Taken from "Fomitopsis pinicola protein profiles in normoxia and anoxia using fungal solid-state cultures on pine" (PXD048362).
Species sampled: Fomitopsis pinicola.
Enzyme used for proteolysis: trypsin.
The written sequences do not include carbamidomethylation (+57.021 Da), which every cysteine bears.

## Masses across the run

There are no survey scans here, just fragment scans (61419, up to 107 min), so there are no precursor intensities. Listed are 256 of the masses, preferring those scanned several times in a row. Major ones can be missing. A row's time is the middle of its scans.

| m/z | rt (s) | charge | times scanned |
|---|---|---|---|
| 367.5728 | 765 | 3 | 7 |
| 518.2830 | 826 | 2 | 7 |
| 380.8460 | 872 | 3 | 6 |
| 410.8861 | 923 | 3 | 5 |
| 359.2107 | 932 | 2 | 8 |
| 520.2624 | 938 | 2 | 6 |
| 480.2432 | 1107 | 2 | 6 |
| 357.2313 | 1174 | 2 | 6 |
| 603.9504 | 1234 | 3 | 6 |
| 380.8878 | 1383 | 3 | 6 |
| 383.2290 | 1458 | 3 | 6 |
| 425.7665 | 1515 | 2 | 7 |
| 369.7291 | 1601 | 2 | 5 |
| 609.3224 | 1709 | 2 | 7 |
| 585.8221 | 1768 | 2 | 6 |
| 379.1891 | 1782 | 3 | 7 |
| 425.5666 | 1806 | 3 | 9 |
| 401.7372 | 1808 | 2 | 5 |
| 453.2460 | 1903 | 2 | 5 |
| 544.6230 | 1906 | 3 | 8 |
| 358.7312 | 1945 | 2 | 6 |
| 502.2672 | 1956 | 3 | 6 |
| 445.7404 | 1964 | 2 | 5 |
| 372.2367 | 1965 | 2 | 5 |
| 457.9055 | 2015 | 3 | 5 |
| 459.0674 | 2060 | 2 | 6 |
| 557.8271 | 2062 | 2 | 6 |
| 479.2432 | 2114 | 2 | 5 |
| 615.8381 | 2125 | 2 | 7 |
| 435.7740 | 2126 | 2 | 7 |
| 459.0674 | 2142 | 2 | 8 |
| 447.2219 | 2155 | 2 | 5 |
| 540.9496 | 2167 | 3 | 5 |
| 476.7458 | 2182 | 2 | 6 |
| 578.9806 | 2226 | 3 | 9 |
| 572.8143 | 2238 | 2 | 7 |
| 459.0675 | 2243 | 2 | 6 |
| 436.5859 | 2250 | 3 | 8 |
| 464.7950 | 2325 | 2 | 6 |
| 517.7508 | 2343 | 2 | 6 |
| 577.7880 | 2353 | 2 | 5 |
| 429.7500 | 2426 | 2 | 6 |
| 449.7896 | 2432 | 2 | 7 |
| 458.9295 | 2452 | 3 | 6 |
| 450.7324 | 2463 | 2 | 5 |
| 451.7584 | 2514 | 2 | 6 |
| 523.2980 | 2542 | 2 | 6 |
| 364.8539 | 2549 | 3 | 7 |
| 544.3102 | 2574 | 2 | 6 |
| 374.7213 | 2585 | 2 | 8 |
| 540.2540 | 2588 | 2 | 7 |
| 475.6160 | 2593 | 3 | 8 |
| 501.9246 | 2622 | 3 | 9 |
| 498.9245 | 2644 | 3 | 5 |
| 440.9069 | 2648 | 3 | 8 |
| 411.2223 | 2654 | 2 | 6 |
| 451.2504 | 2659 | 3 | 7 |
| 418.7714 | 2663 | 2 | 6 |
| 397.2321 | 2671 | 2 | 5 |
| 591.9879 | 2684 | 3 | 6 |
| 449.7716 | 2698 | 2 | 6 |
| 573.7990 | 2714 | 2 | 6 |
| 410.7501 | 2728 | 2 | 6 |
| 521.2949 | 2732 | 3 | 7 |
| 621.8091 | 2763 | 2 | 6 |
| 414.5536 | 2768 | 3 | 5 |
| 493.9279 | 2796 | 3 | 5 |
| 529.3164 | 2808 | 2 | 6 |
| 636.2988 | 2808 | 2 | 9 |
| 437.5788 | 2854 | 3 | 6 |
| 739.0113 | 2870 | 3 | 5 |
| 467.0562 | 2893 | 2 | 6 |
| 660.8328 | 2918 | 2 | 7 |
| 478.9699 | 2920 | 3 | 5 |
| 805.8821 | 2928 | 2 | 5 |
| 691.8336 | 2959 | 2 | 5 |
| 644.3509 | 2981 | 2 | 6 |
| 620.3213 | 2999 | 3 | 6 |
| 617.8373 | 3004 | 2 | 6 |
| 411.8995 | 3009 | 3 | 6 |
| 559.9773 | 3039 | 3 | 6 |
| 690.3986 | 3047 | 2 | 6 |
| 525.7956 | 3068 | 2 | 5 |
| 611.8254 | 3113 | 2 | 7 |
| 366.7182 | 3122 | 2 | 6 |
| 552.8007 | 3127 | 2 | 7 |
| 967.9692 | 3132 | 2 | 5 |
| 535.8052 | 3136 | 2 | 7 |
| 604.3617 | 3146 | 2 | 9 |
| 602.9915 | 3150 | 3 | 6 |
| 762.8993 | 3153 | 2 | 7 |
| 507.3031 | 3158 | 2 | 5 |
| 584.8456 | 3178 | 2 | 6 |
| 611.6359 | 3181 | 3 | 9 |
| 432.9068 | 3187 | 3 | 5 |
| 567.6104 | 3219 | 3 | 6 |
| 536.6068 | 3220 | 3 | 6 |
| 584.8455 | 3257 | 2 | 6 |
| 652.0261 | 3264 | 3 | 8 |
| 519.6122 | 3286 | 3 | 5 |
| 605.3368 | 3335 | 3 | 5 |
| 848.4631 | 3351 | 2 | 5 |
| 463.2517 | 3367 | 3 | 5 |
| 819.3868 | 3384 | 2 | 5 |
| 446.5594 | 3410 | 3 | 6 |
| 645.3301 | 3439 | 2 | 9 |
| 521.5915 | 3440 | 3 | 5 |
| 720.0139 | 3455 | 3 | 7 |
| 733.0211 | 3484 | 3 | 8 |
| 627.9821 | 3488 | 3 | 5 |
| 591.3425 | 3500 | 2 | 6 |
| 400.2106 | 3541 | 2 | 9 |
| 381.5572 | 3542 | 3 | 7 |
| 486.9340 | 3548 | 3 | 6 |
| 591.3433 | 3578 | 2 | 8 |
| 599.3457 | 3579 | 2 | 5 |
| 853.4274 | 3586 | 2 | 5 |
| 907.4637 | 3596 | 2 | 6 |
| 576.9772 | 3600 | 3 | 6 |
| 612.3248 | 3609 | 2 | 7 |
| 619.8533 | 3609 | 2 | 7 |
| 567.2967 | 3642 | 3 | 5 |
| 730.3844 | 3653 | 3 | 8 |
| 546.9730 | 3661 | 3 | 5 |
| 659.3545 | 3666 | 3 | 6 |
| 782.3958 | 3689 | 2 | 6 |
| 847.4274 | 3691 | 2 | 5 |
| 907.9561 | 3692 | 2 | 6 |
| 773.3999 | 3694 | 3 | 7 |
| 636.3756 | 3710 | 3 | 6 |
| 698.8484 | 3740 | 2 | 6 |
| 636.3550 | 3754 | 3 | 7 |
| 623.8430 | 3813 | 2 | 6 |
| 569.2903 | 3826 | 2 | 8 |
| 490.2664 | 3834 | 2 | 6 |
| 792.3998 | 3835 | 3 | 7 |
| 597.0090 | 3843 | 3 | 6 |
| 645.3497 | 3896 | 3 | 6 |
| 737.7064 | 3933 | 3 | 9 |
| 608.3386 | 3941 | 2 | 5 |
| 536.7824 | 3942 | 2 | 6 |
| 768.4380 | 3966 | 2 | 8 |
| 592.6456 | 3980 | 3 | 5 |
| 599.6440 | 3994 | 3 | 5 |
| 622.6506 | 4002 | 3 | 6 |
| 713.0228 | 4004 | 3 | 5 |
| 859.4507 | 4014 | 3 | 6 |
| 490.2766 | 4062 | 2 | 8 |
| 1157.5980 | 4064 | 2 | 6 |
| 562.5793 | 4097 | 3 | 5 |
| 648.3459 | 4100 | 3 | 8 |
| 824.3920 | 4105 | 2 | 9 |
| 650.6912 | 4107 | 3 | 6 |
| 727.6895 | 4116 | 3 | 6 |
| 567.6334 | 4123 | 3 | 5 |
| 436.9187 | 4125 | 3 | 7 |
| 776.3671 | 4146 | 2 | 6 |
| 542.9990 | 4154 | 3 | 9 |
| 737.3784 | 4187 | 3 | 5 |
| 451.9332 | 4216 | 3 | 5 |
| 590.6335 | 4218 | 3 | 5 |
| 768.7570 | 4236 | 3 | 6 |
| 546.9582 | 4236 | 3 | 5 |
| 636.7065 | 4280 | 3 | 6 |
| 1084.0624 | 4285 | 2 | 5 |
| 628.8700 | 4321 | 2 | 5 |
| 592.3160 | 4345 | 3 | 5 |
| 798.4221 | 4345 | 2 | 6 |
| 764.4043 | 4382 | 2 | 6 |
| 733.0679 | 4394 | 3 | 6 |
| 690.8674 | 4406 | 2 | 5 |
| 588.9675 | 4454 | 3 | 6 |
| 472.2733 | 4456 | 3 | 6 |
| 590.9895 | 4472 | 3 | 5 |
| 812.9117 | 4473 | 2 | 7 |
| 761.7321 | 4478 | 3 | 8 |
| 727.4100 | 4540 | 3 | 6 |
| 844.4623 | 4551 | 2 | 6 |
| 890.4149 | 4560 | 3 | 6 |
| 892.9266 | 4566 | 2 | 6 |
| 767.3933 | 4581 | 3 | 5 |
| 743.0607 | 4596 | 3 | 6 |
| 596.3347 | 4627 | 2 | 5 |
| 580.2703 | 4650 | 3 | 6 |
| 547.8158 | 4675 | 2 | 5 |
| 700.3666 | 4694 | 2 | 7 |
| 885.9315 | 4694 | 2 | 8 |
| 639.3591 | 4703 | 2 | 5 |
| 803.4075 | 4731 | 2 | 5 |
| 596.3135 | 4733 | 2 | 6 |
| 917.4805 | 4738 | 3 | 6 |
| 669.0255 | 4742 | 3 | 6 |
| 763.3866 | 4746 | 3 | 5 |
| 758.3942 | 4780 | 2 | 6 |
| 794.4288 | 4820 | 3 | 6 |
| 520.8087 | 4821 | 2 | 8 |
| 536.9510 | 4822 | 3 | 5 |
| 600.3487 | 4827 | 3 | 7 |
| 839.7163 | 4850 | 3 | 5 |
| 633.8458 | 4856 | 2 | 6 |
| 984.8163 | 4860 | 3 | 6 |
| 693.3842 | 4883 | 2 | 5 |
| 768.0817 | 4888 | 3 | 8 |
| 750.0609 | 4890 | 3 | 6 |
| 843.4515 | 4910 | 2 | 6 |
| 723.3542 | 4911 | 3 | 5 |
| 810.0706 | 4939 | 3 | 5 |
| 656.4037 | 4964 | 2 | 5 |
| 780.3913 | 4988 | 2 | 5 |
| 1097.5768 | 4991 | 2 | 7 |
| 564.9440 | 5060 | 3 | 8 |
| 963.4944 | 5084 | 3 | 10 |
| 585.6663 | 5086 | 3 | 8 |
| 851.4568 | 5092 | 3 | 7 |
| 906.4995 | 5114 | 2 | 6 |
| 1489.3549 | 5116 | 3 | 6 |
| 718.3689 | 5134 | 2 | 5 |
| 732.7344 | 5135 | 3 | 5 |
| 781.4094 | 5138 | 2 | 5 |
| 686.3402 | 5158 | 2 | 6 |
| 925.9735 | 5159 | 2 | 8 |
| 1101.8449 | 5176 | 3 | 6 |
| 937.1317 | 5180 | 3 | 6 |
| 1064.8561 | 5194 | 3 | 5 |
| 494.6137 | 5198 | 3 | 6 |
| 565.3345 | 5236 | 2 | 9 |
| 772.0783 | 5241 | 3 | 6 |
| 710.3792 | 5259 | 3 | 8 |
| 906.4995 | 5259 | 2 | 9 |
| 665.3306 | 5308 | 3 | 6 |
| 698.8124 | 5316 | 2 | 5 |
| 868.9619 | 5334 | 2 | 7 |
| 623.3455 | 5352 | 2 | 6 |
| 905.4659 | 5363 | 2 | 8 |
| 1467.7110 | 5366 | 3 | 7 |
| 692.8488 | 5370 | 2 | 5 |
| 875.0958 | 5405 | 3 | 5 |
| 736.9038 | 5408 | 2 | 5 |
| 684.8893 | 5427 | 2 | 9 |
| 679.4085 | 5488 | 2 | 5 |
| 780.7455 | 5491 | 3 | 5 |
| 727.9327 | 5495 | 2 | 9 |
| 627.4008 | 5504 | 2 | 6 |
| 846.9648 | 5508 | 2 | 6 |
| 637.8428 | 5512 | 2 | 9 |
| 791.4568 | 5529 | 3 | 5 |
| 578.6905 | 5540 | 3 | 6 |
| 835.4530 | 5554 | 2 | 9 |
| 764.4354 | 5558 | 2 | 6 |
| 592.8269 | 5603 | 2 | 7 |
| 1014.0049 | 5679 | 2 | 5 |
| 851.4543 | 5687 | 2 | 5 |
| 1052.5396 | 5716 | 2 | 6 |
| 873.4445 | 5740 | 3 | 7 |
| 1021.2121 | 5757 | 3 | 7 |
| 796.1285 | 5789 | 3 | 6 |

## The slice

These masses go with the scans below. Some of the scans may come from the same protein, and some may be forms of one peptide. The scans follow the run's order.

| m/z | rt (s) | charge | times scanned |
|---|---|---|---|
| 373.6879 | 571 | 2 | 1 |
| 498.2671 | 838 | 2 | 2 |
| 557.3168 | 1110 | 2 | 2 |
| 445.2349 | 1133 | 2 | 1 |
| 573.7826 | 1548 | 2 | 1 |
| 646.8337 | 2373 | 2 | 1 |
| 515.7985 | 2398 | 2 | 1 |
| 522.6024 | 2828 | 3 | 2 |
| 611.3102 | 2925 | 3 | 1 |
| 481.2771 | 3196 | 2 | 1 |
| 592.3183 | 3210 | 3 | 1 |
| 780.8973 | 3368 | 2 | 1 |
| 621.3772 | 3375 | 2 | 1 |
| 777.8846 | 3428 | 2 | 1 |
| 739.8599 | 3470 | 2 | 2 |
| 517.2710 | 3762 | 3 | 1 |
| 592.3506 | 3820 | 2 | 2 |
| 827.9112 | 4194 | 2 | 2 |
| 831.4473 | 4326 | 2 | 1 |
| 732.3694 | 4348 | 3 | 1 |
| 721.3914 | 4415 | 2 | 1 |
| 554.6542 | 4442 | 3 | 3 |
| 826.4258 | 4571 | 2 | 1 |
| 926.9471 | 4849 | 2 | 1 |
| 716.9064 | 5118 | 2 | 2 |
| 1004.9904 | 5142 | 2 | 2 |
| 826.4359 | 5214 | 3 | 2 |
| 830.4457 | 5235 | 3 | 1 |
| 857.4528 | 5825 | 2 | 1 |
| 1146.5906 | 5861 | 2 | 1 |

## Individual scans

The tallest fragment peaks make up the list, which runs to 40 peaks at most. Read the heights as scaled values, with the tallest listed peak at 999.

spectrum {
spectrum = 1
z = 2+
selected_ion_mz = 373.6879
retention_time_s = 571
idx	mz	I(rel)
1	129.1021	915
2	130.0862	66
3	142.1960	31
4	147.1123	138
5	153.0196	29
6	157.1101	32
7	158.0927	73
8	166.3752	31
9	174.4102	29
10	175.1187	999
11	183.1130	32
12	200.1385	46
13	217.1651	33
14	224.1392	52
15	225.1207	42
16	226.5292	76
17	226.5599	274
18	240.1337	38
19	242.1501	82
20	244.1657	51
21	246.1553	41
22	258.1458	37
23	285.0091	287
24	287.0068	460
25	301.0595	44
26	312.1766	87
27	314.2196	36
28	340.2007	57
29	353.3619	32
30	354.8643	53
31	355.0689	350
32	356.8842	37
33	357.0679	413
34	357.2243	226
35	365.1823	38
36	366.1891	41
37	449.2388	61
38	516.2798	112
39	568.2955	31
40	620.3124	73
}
Peptide candidates: no reliable match

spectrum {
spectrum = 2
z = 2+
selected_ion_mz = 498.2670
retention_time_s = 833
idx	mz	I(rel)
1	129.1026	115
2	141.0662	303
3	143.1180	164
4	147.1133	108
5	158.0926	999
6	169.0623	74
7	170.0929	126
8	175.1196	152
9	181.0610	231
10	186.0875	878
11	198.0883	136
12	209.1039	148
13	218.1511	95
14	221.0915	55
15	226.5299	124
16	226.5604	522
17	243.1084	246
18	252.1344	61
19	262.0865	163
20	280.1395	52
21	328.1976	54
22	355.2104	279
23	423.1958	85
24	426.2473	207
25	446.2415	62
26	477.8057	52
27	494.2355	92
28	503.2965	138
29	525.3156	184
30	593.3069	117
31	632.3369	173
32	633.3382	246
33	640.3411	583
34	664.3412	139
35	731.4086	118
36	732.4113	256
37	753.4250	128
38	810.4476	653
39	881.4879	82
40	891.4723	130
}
Peptide candidates:
#1 NAGIDVAHAK - 99%
Identified fragments:
  147.1133 y1
  218.1511 y2
  355.2104 y3
  426.2473 y4
  525.3156 y5
  640.3411 y6
  753.4250 y7
  810.4476 y8
  881.4879 y9
  186.0875 b2
  243.1084 b3
  129.1026 y1-18
  169.0623 b2-17
  158.0926 a2
  209.1039 int. AH
  280.1395 int. AHA

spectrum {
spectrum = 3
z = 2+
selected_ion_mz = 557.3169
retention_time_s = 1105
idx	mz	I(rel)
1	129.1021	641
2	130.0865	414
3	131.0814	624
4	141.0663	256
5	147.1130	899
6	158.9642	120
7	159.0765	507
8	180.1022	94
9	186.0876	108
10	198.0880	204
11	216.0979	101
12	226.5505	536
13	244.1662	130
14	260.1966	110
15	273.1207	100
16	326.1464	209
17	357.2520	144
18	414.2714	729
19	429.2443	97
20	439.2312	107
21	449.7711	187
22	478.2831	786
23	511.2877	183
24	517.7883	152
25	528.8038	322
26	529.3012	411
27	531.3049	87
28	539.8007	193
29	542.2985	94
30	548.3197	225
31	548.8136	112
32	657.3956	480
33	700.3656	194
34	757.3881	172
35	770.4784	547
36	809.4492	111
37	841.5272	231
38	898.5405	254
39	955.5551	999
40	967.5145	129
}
Peptide candidates:
#1 NASAIAAPASLK - 99%
Identified fragments:
  147.1130 y1
  260.1966 y2
  657.3956 y7
  770.4784 y8
  841.5272 y9
  186.0876 b2
  273.1207 b3
  967.5145 b11
  129.1021 y1-18
  130.0865 y1-17
  326.1464 b4-18
  439.2312 b5-18
  548.3197 parent-18^2
  548.8136 parent-17^2

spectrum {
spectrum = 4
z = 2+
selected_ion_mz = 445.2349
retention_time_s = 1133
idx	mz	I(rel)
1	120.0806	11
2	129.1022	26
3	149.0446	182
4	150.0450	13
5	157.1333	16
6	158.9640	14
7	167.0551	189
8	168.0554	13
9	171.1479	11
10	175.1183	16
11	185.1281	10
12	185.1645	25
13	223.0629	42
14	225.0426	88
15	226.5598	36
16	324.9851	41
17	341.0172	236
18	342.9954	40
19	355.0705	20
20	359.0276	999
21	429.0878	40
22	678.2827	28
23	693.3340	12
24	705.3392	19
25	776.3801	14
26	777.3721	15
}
Peptide candidates:
#1 LADLENSK - 90%
Identified fragments:
  705.3392 y6
  776.3801 y7
  185.1281 b2
  129.1022 y1-18
  157.1333 a2

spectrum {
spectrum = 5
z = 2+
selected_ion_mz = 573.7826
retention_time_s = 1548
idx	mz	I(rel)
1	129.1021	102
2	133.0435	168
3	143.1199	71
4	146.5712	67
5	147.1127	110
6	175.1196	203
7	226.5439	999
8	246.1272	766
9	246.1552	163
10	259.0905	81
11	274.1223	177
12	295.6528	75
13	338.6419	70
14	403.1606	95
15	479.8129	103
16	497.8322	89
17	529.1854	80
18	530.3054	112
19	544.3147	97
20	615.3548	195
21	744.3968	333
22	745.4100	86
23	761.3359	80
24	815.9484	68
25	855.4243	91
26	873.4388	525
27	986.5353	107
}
Peptide candidates:
#1 CLEEAQGIAR - 99%
Identified fragments:
  175.1196 y1
  246.1552 y2
  544.3147 y5
  615.3548 y6
  744.3968 y7
  873.4388 y8
  986.5353 y9
  274.1223 b2
  403.1606 b3
  855.4243 y8-18
  133.0435 a1
  246.1272 a2
  259.0905 int. EE

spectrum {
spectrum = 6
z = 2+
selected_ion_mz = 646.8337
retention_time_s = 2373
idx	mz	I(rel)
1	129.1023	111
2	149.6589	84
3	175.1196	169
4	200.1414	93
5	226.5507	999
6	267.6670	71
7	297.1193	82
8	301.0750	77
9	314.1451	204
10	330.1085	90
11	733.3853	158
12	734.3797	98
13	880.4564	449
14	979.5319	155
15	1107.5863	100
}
Peptide candidates:
#1 NAQVFTGASIER - 90%
Identified fragments:
  175.1196 y1
  733.3853 y7
  880.4564 y8
  979.5319 y9
  1107.5863 y10
  314.1451 b3
  297.1193 b3-17

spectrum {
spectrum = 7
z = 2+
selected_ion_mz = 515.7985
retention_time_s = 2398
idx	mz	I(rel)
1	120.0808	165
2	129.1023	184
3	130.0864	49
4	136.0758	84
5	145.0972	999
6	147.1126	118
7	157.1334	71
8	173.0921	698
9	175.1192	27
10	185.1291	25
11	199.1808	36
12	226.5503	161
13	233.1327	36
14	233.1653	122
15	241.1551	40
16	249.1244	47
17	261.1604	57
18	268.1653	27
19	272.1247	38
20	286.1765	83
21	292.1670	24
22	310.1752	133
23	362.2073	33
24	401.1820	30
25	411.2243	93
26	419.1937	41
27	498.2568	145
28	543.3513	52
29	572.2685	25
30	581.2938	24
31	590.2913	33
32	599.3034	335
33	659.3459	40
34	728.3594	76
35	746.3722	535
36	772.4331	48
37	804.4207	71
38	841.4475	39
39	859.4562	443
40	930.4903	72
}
Peptide candidates:
#1 ILTLDATQR - 70%
Identified fragments:
  175.1192 y1
  590.2913 y5
  804.4207 y7
  572.2685 y5-18
  199.1808 a2
Likely co-fragmented peptide: TALFTSTYK (2+, m/z 516.27): y1 147.1126, b2 173.0921, b3 286.1765, y2 310.1752, y3 411.2243, y4 498.2568, y5 599.3034, y6 746.3722, y7 859.4562, y8 930.4903

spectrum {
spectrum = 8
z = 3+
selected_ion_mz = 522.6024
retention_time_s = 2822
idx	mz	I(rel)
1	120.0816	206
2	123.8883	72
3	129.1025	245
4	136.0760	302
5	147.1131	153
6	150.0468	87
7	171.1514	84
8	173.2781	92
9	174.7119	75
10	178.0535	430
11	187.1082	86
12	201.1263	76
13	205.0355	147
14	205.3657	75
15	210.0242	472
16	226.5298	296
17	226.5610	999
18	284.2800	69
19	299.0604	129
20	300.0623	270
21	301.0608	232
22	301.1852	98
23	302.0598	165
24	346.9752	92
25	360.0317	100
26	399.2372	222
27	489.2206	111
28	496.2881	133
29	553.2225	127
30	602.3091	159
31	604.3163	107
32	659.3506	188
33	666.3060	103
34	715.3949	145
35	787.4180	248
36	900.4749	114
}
Peptide candidates:
#1 RLEPYQIICAM[+15.9949]R - 99%
Identified fragments:
  553.2225 y4
  666.3060 y5
  399.2372 b3
  496.2881 b4
  659.3506 b5
  787.4180 b6
  489.2206 y4-64
  602.3091 y5-64
  715.3949 y6-64
  136.0760 imm. Y

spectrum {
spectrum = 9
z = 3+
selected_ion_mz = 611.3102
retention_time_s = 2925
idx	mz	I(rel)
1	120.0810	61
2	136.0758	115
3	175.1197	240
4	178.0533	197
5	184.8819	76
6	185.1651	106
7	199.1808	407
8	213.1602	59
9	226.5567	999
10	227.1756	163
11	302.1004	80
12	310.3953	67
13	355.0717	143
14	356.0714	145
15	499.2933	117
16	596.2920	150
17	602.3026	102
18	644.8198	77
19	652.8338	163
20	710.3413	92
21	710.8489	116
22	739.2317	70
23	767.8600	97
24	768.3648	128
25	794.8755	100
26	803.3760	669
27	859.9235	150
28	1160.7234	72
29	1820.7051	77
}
Peptide candidates:
#1 LLADDLATATDSAQRDR - 90%
Identified fragments:
  175.1197 y1
  596.2920 y11^2
  652.8338 y12^2
  710.3413 y13^2
  767.8600 y14^2
  803.3760 y15^2
  859.9235 y16^2
  227.1756 b2
  794.8755 y15-17^2
  199.1808 a2
  302.1004 int. ADD
  710.8489 y13^2 13C
  768.3648 y14^2 13C

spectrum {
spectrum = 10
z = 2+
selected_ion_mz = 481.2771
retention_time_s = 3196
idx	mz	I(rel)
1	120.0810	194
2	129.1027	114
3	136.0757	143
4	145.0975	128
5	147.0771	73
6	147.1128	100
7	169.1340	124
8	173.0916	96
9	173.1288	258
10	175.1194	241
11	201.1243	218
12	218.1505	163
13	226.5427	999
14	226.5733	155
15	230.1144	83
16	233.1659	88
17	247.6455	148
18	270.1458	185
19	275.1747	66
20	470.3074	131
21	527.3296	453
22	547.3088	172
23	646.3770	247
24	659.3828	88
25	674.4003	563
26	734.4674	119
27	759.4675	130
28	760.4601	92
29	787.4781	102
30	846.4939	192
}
Peptide candidates:
#1 SSLFGPVVR - 99%
Identified fragments:
  175.1194 y1
  470.3074 y4
  527.3296 y5
  674.4003 y6
  787.4781 y7
  270.1458 b3-18
  147.0771 a2
  120.0810 imm. F

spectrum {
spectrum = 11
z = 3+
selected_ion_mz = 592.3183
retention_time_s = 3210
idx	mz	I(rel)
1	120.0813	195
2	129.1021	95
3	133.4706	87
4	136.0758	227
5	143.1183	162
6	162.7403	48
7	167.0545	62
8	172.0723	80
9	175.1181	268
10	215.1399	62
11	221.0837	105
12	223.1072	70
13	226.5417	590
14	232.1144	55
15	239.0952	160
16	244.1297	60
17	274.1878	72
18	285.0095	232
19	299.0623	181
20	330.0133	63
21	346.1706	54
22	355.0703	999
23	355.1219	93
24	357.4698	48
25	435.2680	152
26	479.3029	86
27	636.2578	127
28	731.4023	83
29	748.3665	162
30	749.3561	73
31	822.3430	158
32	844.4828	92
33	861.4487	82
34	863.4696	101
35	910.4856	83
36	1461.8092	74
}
Peptide candidates: unknown

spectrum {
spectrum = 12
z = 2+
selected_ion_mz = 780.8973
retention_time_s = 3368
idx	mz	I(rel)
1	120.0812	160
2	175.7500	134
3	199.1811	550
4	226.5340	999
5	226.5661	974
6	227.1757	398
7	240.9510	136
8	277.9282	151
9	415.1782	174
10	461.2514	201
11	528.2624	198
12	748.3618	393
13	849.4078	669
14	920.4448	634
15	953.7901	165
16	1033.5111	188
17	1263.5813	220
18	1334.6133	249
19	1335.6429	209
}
Peptide candidates:
#1 LLADDLATATDSAQR - 99%
Identified fragments:
  461.2514 y4
  748.3618 y7
  849.4078 y8
  920.4448 y9
  1033.5111 y10
  1263.5813 y12
  1334.6133 y13
  227.1757 b2
  528.2624 b5
  199.1811 a2

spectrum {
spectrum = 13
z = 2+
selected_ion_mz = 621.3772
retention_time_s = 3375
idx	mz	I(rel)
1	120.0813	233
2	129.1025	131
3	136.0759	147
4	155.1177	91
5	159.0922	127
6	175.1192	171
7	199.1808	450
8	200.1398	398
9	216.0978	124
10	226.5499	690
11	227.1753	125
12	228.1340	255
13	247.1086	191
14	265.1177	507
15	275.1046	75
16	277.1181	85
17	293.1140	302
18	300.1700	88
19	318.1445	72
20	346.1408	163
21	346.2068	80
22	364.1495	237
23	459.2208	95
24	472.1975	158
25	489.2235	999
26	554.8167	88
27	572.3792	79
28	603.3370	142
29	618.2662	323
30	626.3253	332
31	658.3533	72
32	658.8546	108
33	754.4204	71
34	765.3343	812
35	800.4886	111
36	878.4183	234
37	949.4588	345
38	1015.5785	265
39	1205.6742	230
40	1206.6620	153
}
Peptide candidates:
#1 LISQVELIAQK - 90%
Identified fragments:
  346.2068 y3
  572.3792 y5
  800.4886 y7
  1015.5785 y9
  227.1753 b2
  129.1025 y1-18
  199.1808 a2
Likely co-fragmented peptide: EYALFEPGCR (2+, m/z 621.28): y1 175.1192, b2 293.1140, b3 364.1495, y4 489.2235, y5 618.2662, y6 765.3343, y7 878.4183, y8 949.4588

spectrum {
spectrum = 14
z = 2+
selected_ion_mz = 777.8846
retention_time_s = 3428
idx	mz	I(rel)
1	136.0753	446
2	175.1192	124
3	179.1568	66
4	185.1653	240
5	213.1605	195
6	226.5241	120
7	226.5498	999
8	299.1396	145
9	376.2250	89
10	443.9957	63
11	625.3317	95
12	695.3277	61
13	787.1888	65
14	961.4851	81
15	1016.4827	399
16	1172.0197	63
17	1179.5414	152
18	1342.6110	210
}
Peptide candidates:
#1 LVYYGGNYSTYVR - 90%
Identified fragments:
  175.1192 y1
  625.3317 y5
  1016.4827 y9
  1179.5414 y10
  1342.6110 y11
  213.1605 b2
  376.2250 b3
  185.1653 a2
  136.0753 imm. Y

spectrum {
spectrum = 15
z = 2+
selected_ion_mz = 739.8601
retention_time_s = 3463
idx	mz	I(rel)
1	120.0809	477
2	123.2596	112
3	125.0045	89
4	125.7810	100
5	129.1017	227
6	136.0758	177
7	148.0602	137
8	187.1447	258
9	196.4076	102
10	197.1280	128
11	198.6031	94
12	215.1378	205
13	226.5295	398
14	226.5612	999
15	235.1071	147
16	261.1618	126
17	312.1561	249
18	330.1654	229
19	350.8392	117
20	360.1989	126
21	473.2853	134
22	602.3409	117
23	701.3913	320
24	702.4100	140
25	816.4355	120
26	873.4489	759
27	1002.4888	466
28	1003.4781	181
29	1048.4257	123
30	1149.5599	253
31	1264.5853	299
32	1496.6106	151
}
Peptide candidates:
#1 LTDFEGDVELGQR - 99%
Identified fragments:
  360.1989 y3
  473.2853 y4
  701.3913 y6
  816.4355 y7
  873.4489 y8
  1002.4888 y9
  1149.5599 y10
  1264.5853 y11
  215.1378 b2
  330.1654 b3
  197.1280 b2-18
  312.1561 b3-18
  187.1447 a2
  120.0809 imm. F

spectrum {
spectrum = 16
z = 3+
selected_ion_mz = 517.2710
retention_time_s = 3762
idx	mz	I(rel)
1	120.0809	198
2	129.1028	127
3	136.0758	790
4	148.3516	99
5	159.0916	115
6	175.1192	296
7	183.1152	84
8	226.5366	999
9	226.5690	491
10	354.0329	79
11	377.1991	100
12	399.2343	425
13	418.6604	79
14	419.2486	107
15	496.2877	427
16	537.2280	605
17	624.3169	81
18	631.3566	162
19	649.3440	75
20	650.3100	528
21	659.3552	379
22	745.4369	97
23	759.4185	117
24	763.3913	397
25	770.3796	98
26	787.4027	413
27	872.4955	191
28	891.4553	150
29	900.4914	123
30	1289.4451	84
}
Relative to scan 8, this peptide measures about 15.99 Da lighter. Shared peaks include scan 8's b3, b4, b5 and b6. Shifted by that mass: that scan's y4 to 537.2280, y5 to 650.3100.
Peptide candidates:
#1 RLEPYQIICAMR - 99%
Identified fragments:
  175.1192 y1
  377.1991 y3
  537.2280 y4
  650.3100 y5
  763.3913 y6
  891.4553 y7
  399.2343 b3
  496.2877 b4
  659.3552 b5
  787.4027 b6
  900.4914 b7
  770.3796 b6-17
  631.3566 a5
  759.4185 a6
  872.4955 a7
  136.0758 imm. Y

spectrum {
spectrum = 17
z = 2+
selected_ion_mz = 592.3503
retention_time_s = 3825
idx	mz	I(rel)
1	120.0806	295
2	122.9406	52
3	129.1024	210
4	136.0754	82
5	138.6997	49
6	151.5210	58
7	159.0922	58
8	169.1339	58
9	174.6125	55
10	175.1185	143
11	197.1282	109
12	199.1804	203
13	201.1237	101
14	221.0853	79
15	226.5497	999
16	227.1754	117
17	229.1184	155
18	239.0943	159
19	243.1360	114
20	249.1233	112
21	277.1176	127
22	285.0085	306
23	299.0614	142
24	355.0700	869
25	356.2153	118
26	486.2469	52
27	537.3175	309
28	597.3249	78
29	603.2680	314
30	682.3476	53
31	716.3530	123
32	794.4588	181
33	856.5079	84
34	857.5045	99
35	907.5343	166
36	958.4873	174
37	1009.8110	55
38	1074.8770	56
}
Peptide candidates: no reliable match

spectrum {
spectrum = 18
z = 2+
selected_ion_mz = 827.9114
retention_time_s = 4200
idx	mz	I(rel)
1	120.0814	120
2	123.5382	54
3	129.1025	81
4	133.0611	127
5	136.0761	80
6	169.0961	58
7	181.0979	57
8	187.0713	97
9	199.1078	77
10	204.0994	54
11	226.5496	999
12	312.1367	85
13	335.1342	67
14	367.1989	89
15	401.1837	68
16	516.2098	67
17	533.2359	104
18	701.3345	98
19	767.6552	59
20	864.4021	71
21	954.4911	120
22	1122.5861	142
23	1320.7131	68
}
Peptide candidates: no peptide assigned

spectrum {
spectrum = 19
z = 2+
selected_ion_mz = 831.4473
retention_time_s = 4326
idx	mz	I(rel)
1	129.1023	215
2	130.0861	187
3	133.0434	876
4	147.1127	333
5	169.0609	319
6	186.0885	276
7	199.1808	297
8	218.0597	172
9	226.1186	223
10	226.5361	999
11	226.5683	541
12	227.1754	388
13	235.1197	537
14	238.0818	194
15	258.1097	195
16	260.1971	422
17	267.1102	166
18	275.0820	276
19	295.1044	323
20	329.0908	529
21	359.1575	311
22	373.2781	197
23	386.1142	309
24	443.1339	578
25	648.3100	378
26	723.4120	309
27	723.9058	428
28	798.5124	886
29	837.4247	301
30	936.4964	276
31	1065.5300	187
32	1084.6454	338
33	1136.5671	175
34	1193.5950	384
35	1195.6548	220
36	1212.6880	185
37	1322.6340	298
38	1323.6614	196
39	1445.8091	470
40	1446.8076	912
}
Peptide candidates:
#1 LLIEGAEVSLNYGQR - 99%
Identified fragments:
  837.4247 y7
  936.4964 y8
  1065.5300 y9
  1136.5671 y10
  1193.5950 y11
  1322.6340 y12
  227.1754 b2
  199.1808 a2

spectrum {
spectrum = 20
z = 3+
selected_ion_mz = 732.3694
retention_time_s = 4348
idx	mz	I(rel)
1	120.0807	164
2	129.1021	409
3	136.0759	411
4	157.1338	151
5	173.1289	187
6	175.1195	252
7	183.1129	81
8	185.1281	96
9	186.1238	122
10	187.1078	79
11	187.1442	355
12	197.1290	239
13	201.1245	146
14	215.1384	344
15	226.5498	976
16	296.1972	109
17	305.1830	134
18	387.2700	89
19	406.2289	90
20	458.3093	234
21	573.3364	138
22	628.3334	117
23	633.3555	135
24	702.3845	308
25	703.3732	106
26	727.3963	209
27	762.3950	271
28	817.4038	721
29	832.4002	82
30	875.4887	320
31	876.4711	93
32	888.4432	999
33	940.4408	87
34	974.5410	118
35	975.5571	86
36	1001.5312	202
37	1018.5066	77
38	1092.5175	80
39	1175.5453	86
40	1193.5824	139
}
Peptide candidates:
#1 GKVDIDVYSDTLADEDALVR with an M+1 precursor - 99%
Identified fragments:
  175.1195 y1
  387.2700 y3
  458.3093 y4
  573.3364 y5
  702.3845 y6
  817.4038 y7
  888.4432 y8
  1001.5312 y9
  186.1238 b2
  628.3334 b6
  727.3963 b7
  1092.5175 b10
  1193.5824 b11
  832.4002 y15-18^2
  1175.5453 b11-18
  157.1338 int. LA-28
  185.1281 int. LA
  187.1442 int. TL-28
  197.1290 int. TL-18
  215.1384 int. TL
  136.0759 imm. Y

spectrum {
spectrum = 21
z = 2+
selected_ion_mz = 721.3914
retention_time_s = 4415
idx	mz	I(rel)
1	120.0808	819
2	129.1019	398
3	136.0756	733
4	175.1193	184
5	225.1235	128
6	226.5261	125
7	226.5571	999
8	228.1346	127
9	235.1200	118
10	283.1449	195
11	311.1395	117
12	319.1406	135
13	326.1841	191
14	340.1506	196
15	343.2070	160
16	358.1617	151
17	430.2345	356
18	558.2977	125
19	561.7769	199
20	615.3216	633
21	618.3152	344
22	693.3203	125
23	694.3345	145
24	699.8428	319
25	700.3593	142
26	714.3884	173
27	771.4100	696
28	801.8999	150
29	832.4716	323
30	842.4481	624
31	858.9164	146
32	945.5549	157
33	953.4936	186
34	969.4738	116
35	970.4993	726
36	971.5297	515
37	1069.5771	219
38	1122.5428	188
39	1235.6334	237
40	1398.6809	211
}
Peptide candidates:
#1 FYNAIGGGYIPLR with an M+1 precursor - 40%
Identified fragments:
  175.1193 y1
  832.4716 y8
  945.5549 y9
  311.1395 b2
  283.1449 a2
  228.1346 int. IGG
  120.0808 imm. F
  136.0756 imm. Y

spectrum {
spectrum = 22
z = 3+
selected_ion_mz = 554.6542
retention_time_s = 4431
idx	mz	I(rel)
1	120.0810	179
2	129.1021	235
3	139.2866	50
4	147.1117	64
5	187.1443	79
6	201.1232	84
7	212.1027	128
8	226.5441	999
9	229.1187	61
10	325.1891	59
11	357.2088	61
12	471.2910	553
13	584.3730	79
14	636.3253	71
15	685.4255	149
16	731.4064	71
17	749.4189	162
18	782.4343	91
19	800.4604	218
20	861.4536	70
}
Peptide candidates:
#1 TKFTASLLDTLPNLK - 99%
Identified fragments:
  147.1117 y1
  471.2910 y4
  584.3730 y5
  685.4255 y6
  800.4604 y7
  636.3253 b6
  749.4189 b7
  129.1021 y1-18
  357.2088 y3-17
  782.4343 y7-18
  731.4064 b7-18
  201.1232 int. SL
  212.1027 int. PN
  229.1187 int. LD
  120.0810 imm. F

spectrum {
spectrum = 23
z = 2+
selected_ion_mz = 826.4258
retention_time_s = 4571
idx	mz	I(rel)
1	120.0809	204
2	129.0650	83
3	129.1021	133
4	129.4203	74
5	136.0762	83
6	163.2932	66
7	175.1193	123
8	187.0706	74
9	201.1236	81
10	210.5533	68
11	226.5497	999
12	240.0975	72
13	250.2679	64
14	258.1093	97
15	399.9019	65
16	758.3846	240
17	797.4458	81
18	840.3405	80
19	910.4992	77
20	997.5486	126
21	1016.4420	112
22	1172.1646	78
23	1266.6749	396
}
Peptide candidates:
#1 AGEQPTASLFGAYALR - 90%
Identified fragments:
  175.1193 y1
  797.4458 y7
  910.4992 y8
  997.5486 y9
  1266.6749 y12
  129.0650 b2
  258.1093 b3
  240.0975 b3-18
  120.0809 imm. F
  136.0762 imm. Y

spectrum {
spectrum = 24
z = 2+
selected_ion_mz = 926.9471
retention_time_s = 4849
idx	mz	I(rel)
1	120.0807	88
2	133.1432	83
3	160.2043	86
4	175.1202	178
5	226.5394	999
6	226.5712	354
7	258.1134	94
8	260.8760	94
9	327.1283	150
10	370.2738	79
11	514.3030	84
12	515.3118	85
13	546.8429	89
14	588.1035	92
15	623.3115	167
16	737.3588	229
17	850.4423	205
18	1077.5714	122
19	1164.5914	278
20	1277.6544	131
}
Peptide candidates:
#1 DAASACLSNLLNSPTYR - 90%
Identified fragments:
  175.1202 y1
  623.3115 y5
  737.3588 y6
  850.4423 y7
  1077.5714 y9
  1164.5914 y10
  258.1134 b3
  327.1283 b4-18

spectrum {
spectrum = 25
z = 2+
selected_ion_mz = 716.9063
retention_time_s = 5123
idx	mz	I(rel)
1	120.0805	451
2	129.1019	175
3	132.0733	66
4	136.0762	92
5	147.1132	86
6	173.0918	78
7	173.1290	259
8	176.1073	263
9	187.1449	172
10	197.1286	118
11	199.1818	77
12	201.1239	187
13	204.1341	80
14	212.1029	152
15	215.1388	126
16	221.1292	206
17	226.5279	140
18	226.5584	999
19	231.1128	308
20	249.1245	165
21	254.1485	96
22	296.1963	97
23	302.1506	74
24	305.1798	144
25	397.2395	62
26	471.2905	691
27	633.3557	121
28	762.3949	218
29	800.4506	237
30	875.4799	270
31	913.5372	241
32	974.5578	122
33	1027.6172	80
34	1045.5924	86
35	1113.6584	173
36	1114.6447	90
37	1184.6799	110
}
Against scan 22, this peptide measures about 229.14 Da lighter. The peaks in common include scan 22's y1, y4 and y7.
Peptide candidates:
#1 FTASLLDTLPNLK - 99%
Identified fragments:
  147.1132 y1
  471.2905 y4
  800.4506 y7
  913.5372 y8
  1113.6584 y10
  1184.6799 y11
  249.1245 b2
  633.3557 b6
  129.1019 y1-18
  231.1128 b2-18
  302.1506 b3-18
  221.1292 a2
  173.0918 int. TA
  173.1290 int. SL-28
  187.1449 int. TL-28
  197.1286 int. TL-18
  201.1239 int. SL
  212.1029 int. PN
  215.1388 int. TL
  120.0805 imm. F

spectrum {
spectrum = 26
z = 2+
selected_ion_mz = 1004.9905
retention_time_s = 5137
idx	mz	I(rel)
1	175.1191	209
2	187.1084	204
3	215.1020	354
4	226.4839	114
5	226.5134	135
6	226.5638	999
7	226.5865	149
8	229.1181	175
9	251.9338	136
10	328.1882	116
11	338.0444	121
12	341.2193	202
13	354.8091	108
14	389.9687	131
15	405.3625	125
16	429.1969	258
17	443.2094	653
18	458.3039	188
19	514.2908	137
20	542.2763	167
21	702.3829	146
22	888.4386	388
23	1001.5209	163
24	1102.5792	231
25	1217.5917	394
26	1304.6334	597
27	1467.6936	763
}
Peptide candidates:
#1 VDIDVYSDTLADEDALVR - 99%
Identified fragments:
  175.1191 y1
  458.3039 y4
  702.3829 y6
  888.4386 y8
  1001.5209 y9
  1102.5792 y10
  1217.5917 y11
  1304.6334 y12
  1467.6936 y13
  215.1020 b2
  328.1882 b3
  443.2094 b4
  542.2763 b5
  187.1084 a2
  229.1181 int. DI
  429.1969 int. LADE

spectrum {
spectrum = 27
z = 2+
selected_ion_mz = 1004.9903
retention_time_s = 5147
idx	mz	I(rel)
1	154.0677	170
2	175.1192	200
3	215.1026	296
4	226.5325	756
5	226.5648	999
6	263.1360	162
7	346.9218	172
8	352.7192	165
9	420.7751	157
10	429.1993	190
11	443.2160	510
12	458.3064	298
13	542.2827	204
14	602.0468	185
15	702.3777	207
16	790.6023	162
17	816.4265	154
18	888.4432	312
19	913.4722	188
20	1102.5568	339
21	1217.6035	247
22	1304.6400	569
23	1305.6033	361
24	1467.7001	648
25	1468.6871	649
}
Same precursor as scan 26 and at about the same time. Recurring here: scan 26's b5, y1, y4, y6, y8, y11, y12 and y13.
Peptide candidates:
#1 VDIDVYSDTLADEDALVR - 99%
Identified fragments:
  175.1192 y1
  458.3064 y4
  702.3777 y6
  888.4432 y8
  1217.6035 y11
  1304.6400 y12
  1467.7001 y13
  215.1026 b2
  443.2160 b4
  542.2827 b5
  429.1993 int. LADE

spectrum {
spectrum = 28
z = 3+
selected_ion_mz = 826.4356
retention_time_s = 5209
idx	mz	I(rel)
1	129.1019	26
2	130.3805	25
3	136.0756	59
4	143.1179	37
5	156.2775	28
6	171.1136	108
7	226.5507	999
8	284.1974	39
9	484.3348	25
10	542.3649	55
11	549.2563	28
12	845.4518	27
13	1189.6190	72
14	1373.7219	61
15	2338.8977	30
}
Peptide candidates:
#1 VAILDDYQSVALTSADWSPLKGK - 60%
Identified fragments:
  542.3649 y5
  1189.6190 y11
  1373.7219 y13
  171.1136 b2
  284.1974 b3
  129.1019 y1-18
  143.1179 a2
  136.0756 imm. Y

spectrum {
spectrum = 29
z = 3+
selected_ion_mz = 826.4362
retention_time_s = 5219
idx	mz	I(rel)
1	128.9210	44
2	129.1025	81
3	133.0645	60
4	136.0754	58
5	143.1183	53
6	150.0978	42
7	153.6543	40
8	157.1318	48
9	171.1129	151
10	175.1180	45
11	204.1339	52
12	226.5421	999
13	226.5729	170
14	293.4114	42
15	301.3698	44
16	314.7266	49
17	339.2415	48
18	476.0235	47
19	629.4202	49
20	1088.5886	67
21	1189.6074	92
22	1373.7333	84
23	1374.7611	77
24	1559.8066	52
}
Peptide candidates:
#1 VAILDDYQSVALTSADWSPLKGK - 60%
Identified fragments:
  204.1339 y2
  1088.5886 y10
  1189.6074 y11
  1373.7333 y13
  171.1129 b2
  129.1025 y1-18
  143.1183 a2
  136.0754 imm. Y

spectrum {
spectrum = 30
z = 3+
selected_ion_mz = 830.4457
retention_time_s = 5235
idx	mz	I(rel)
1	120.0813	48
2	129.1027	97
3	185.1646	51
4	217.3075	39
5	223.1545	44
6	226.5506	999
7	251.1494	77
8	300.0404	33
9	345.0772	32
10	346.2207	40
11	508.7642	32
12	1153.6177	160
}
Peptide candidates:
#1 HLITAADLELMKPTAFFINTSR - 60%
Identified fragments:
  1153.6177 y10
  251.1494 b2
  346.2207 b3-18
  223.1545 a2
  120.0813 imm. F

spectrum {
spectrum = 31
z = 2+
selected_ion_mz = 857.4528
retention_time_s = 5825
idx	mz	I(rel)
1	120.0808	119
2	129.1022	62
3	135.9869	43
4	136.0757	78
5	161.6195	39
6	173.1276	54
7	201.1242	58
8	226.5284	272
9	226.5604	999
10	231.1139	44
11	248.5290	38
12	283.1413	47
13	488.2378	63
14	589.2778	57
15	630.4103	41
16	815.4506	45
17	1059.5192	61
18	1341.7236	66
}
Peptide candidates:
#1 SLATSIYYLLTPDEK - 90%
Identified fragments:
  488.2378 y4
  589.2778 y5
  815.4506 y7
  201.1242 b2
  129.1022 y1-18
  173.1276 a2
  136.0757 imm. Y

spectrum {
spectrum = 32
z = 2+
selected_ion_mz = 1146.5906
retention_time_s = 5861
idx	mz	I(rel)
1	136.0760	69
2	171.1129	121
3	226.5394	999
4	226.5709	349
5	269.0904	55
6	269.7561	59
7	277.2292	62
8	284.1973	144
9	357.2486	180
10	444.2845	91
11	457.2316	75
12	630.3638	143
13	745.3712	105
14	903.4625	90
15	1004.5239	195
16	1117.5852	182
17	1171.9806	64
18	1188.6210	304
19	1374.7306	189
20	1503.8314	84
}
Peptide candidates:
#1 VAILDDYQSVALTSADWSPLK - 99%
Identified fragments:
  357.2486 y3
  444.2845 y4
  630.3638 y5
  903.4625 y8
  1004.5239 y9
  1117.5852 y10
  1188.6210 y11
  1374.7306 y13
  171.1129 b2
  284.1973 b3
  457.2316 int. ILDD
  136.0760 imm. Y

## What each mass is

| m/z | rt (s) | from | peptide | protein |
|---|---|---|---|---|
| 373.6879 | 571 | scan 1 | no label | - |
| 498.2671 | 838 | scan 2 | NAGIDVAHAK | D-isomer specific 2-hydroxyacid dehydrogenase NAD-binding domain-containing protein (S8EL00) |
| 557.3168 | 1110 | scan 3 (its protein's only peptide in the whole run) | NASAIAAPASLK | Elongation factor 3 (S8E9U9) (rests on one peptide) |
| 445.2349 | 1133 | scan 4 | LADLENSK | Zn(2)-C6 fungal-type domain-containing protein (S8EPE8) |
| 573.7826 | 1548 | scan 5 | CLEEAQGIAR | Zn(2)-C6 fungal-type domain-containing protein (S8EPE8) |
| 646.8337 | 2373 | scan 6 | NAQVFTGASIER | Zn(2)-C6 fungal-type domain-containing protein (S8EPE8) |
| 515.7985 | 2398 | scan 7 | ILTLDATQR (uncertain) | non-specific serine/threonine protein kinase (S8DT84), if the peptide is right |
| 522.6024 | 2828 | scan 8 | RLEPYQIICAM[+15.9949]R | D-isomer specific 2-hydroxyacid dehydrogenase NAD-binding domain-containing protein (S8EL00) |
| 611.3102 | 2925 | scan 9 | LLADDLATATDSAQRDR | DUF985 domain-containing protein (S8DLE7) |
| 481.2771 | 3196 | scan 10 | SSLFGPVVR | Zn(2)-C6 fungal-type domain-containing protein (S8EPE8) |
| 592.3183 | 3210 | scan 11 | no label | - |
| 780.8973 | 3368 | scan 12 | LLADDLATATDSAQR | DUF985 domain-containing protein (S8DLE7) |
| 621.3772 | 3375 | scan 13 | LISQVELIAQK | Zn(2)-C6 fungal-type domain-containing protein (S8EPE8) |
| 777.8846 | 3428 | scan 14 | LVYYGGNYSTYVR | ABC transporter domain-containing protein (S8FRF9) |
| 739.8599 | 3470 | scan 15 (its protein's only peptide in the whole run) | LTDFEGDVELGQR | Activator of Hsp90 ATPase AHSA1-like N-terminal domain-containing protein (A0A165QS61) (rests on one peptide) |
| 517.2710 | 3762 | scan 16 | RLEPYQIICAMR | D-isomer specific 2-hydroxyacid dehydrogenase NAD-binding domain-containing protein (S8EL00) |
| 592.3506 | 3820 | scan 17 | no label | - |
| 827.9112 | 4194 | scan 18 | no label | - |
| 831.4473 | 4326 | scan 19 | LLIEGAEVSLNYGQR | ABC transporter domain-containing protein (S8FRF9) |
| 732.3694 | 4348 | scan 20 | GKVDIDVYSDTLADEDALVR with an M+1 precursor | D-isomer specific 2-hydroxyacid dehydrogenase NAD-binding domain-containing protein (S8EL00) |
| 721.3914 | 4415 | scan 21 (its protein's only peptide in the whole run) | FYNAIGGGYIPLR with an M+1 precursor (only a guess) | Protein transport protein SFT2 (S8F6S8), if the peptide is right (rests on one peptide) |
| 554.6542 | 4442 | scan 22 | TKFTASLLDTLPNLK | D-isomer specific 2-hydroxyacid dehydrogenase NAD-binding domain-containing protein (S8EL00) |
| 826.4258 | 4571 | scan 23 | AGEQPTASLFGAYALR | non-specific serine/threonine protein kinase (S8DT84) |
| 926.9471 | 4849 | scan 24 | DAASACLSNLLNSPTYR | Zn(2)-C6 fungal-type domain-containing protein (S8EPE8) |
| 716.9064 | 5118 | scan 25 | FTASLLDTLPNLK | D-isomer specific 2-hydroxyacid dehydrogenase NAD-binding domain-containing protein (S8EL00) |
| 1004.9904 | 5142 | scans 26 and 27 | VDIDVYSDTLADEDALVR | D-isomer specific 2-hydroxyacid dehydrogenase NAD-binding domain-containing protein (S8EL00) |
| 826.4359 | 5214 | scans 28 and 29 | VAILDDYQSVALTSADWSPLKGK (uncertain) | D-isomer specific 2-hydroxyacid dehydrogenase NAD-binding domain-containing protein (S8EL00), if the peptide is right |
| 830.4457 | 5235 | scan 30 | HLITAADLELMKPTAFFINTSR (uncertain) | D-isomer specific 2-hydroxyacid dehydrogenase NAD-binding domain-containing protein (S8EL00), if the peptide is right |
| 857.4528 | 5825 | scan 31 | SLATSIYYLLTPDEK | DUF985 domain-containing protein (S8DLE7) |
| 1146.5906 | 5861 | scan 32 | VAILDDYQSVALTSADWSPLK | D-isomer specific 2-hydroxyacid dehydrogenase NAD-binding domain-containing protein (S8EL00) |

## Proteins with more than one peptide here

- Scans 2, 8, 16, 20, 22, 25, 26, 27 and 32: 7 peptides of D-isomer specific 2-hydroxyacid dehydrogenase NAD-binding domain-containing protein (FOMPIDRAFT_51222, S8EL00, Fomitopsis schrenkii). These scans cover residues 9-61, 64-78 and 87-96 of its 305 residues. Scans 28, 29 and 30 may belong here too.
- Scans 4, 5, 6, 10, 13 and 24: 6 peptides of Zn(2)-C6 fungal-type domain-containing protein (FOMPIDRAFT_1034579, S8EPE8, Fomitopsis schrenkii). These scans cover residues 98-109, 345-363, 403-410, 472-482 and 573-589 of its 761 residues.
- Scans 9, 12 and 31: 3 peptides of DUF985 domain-containing protein (FOMPIDRAFT_1055848, S8DLE7, Fomitopsis schrenkii). These scans cover residues 49-63 and 129-145 of its 191 residues.
- Scans 14 and 19: 2 peptides of ABC transporter domain-containing protein (FOMPIDRAFT_1049354, S8FRF9, Fomitopsis schrenkii). These scans cover residues 100-114 and 307-319 of its 638 residues.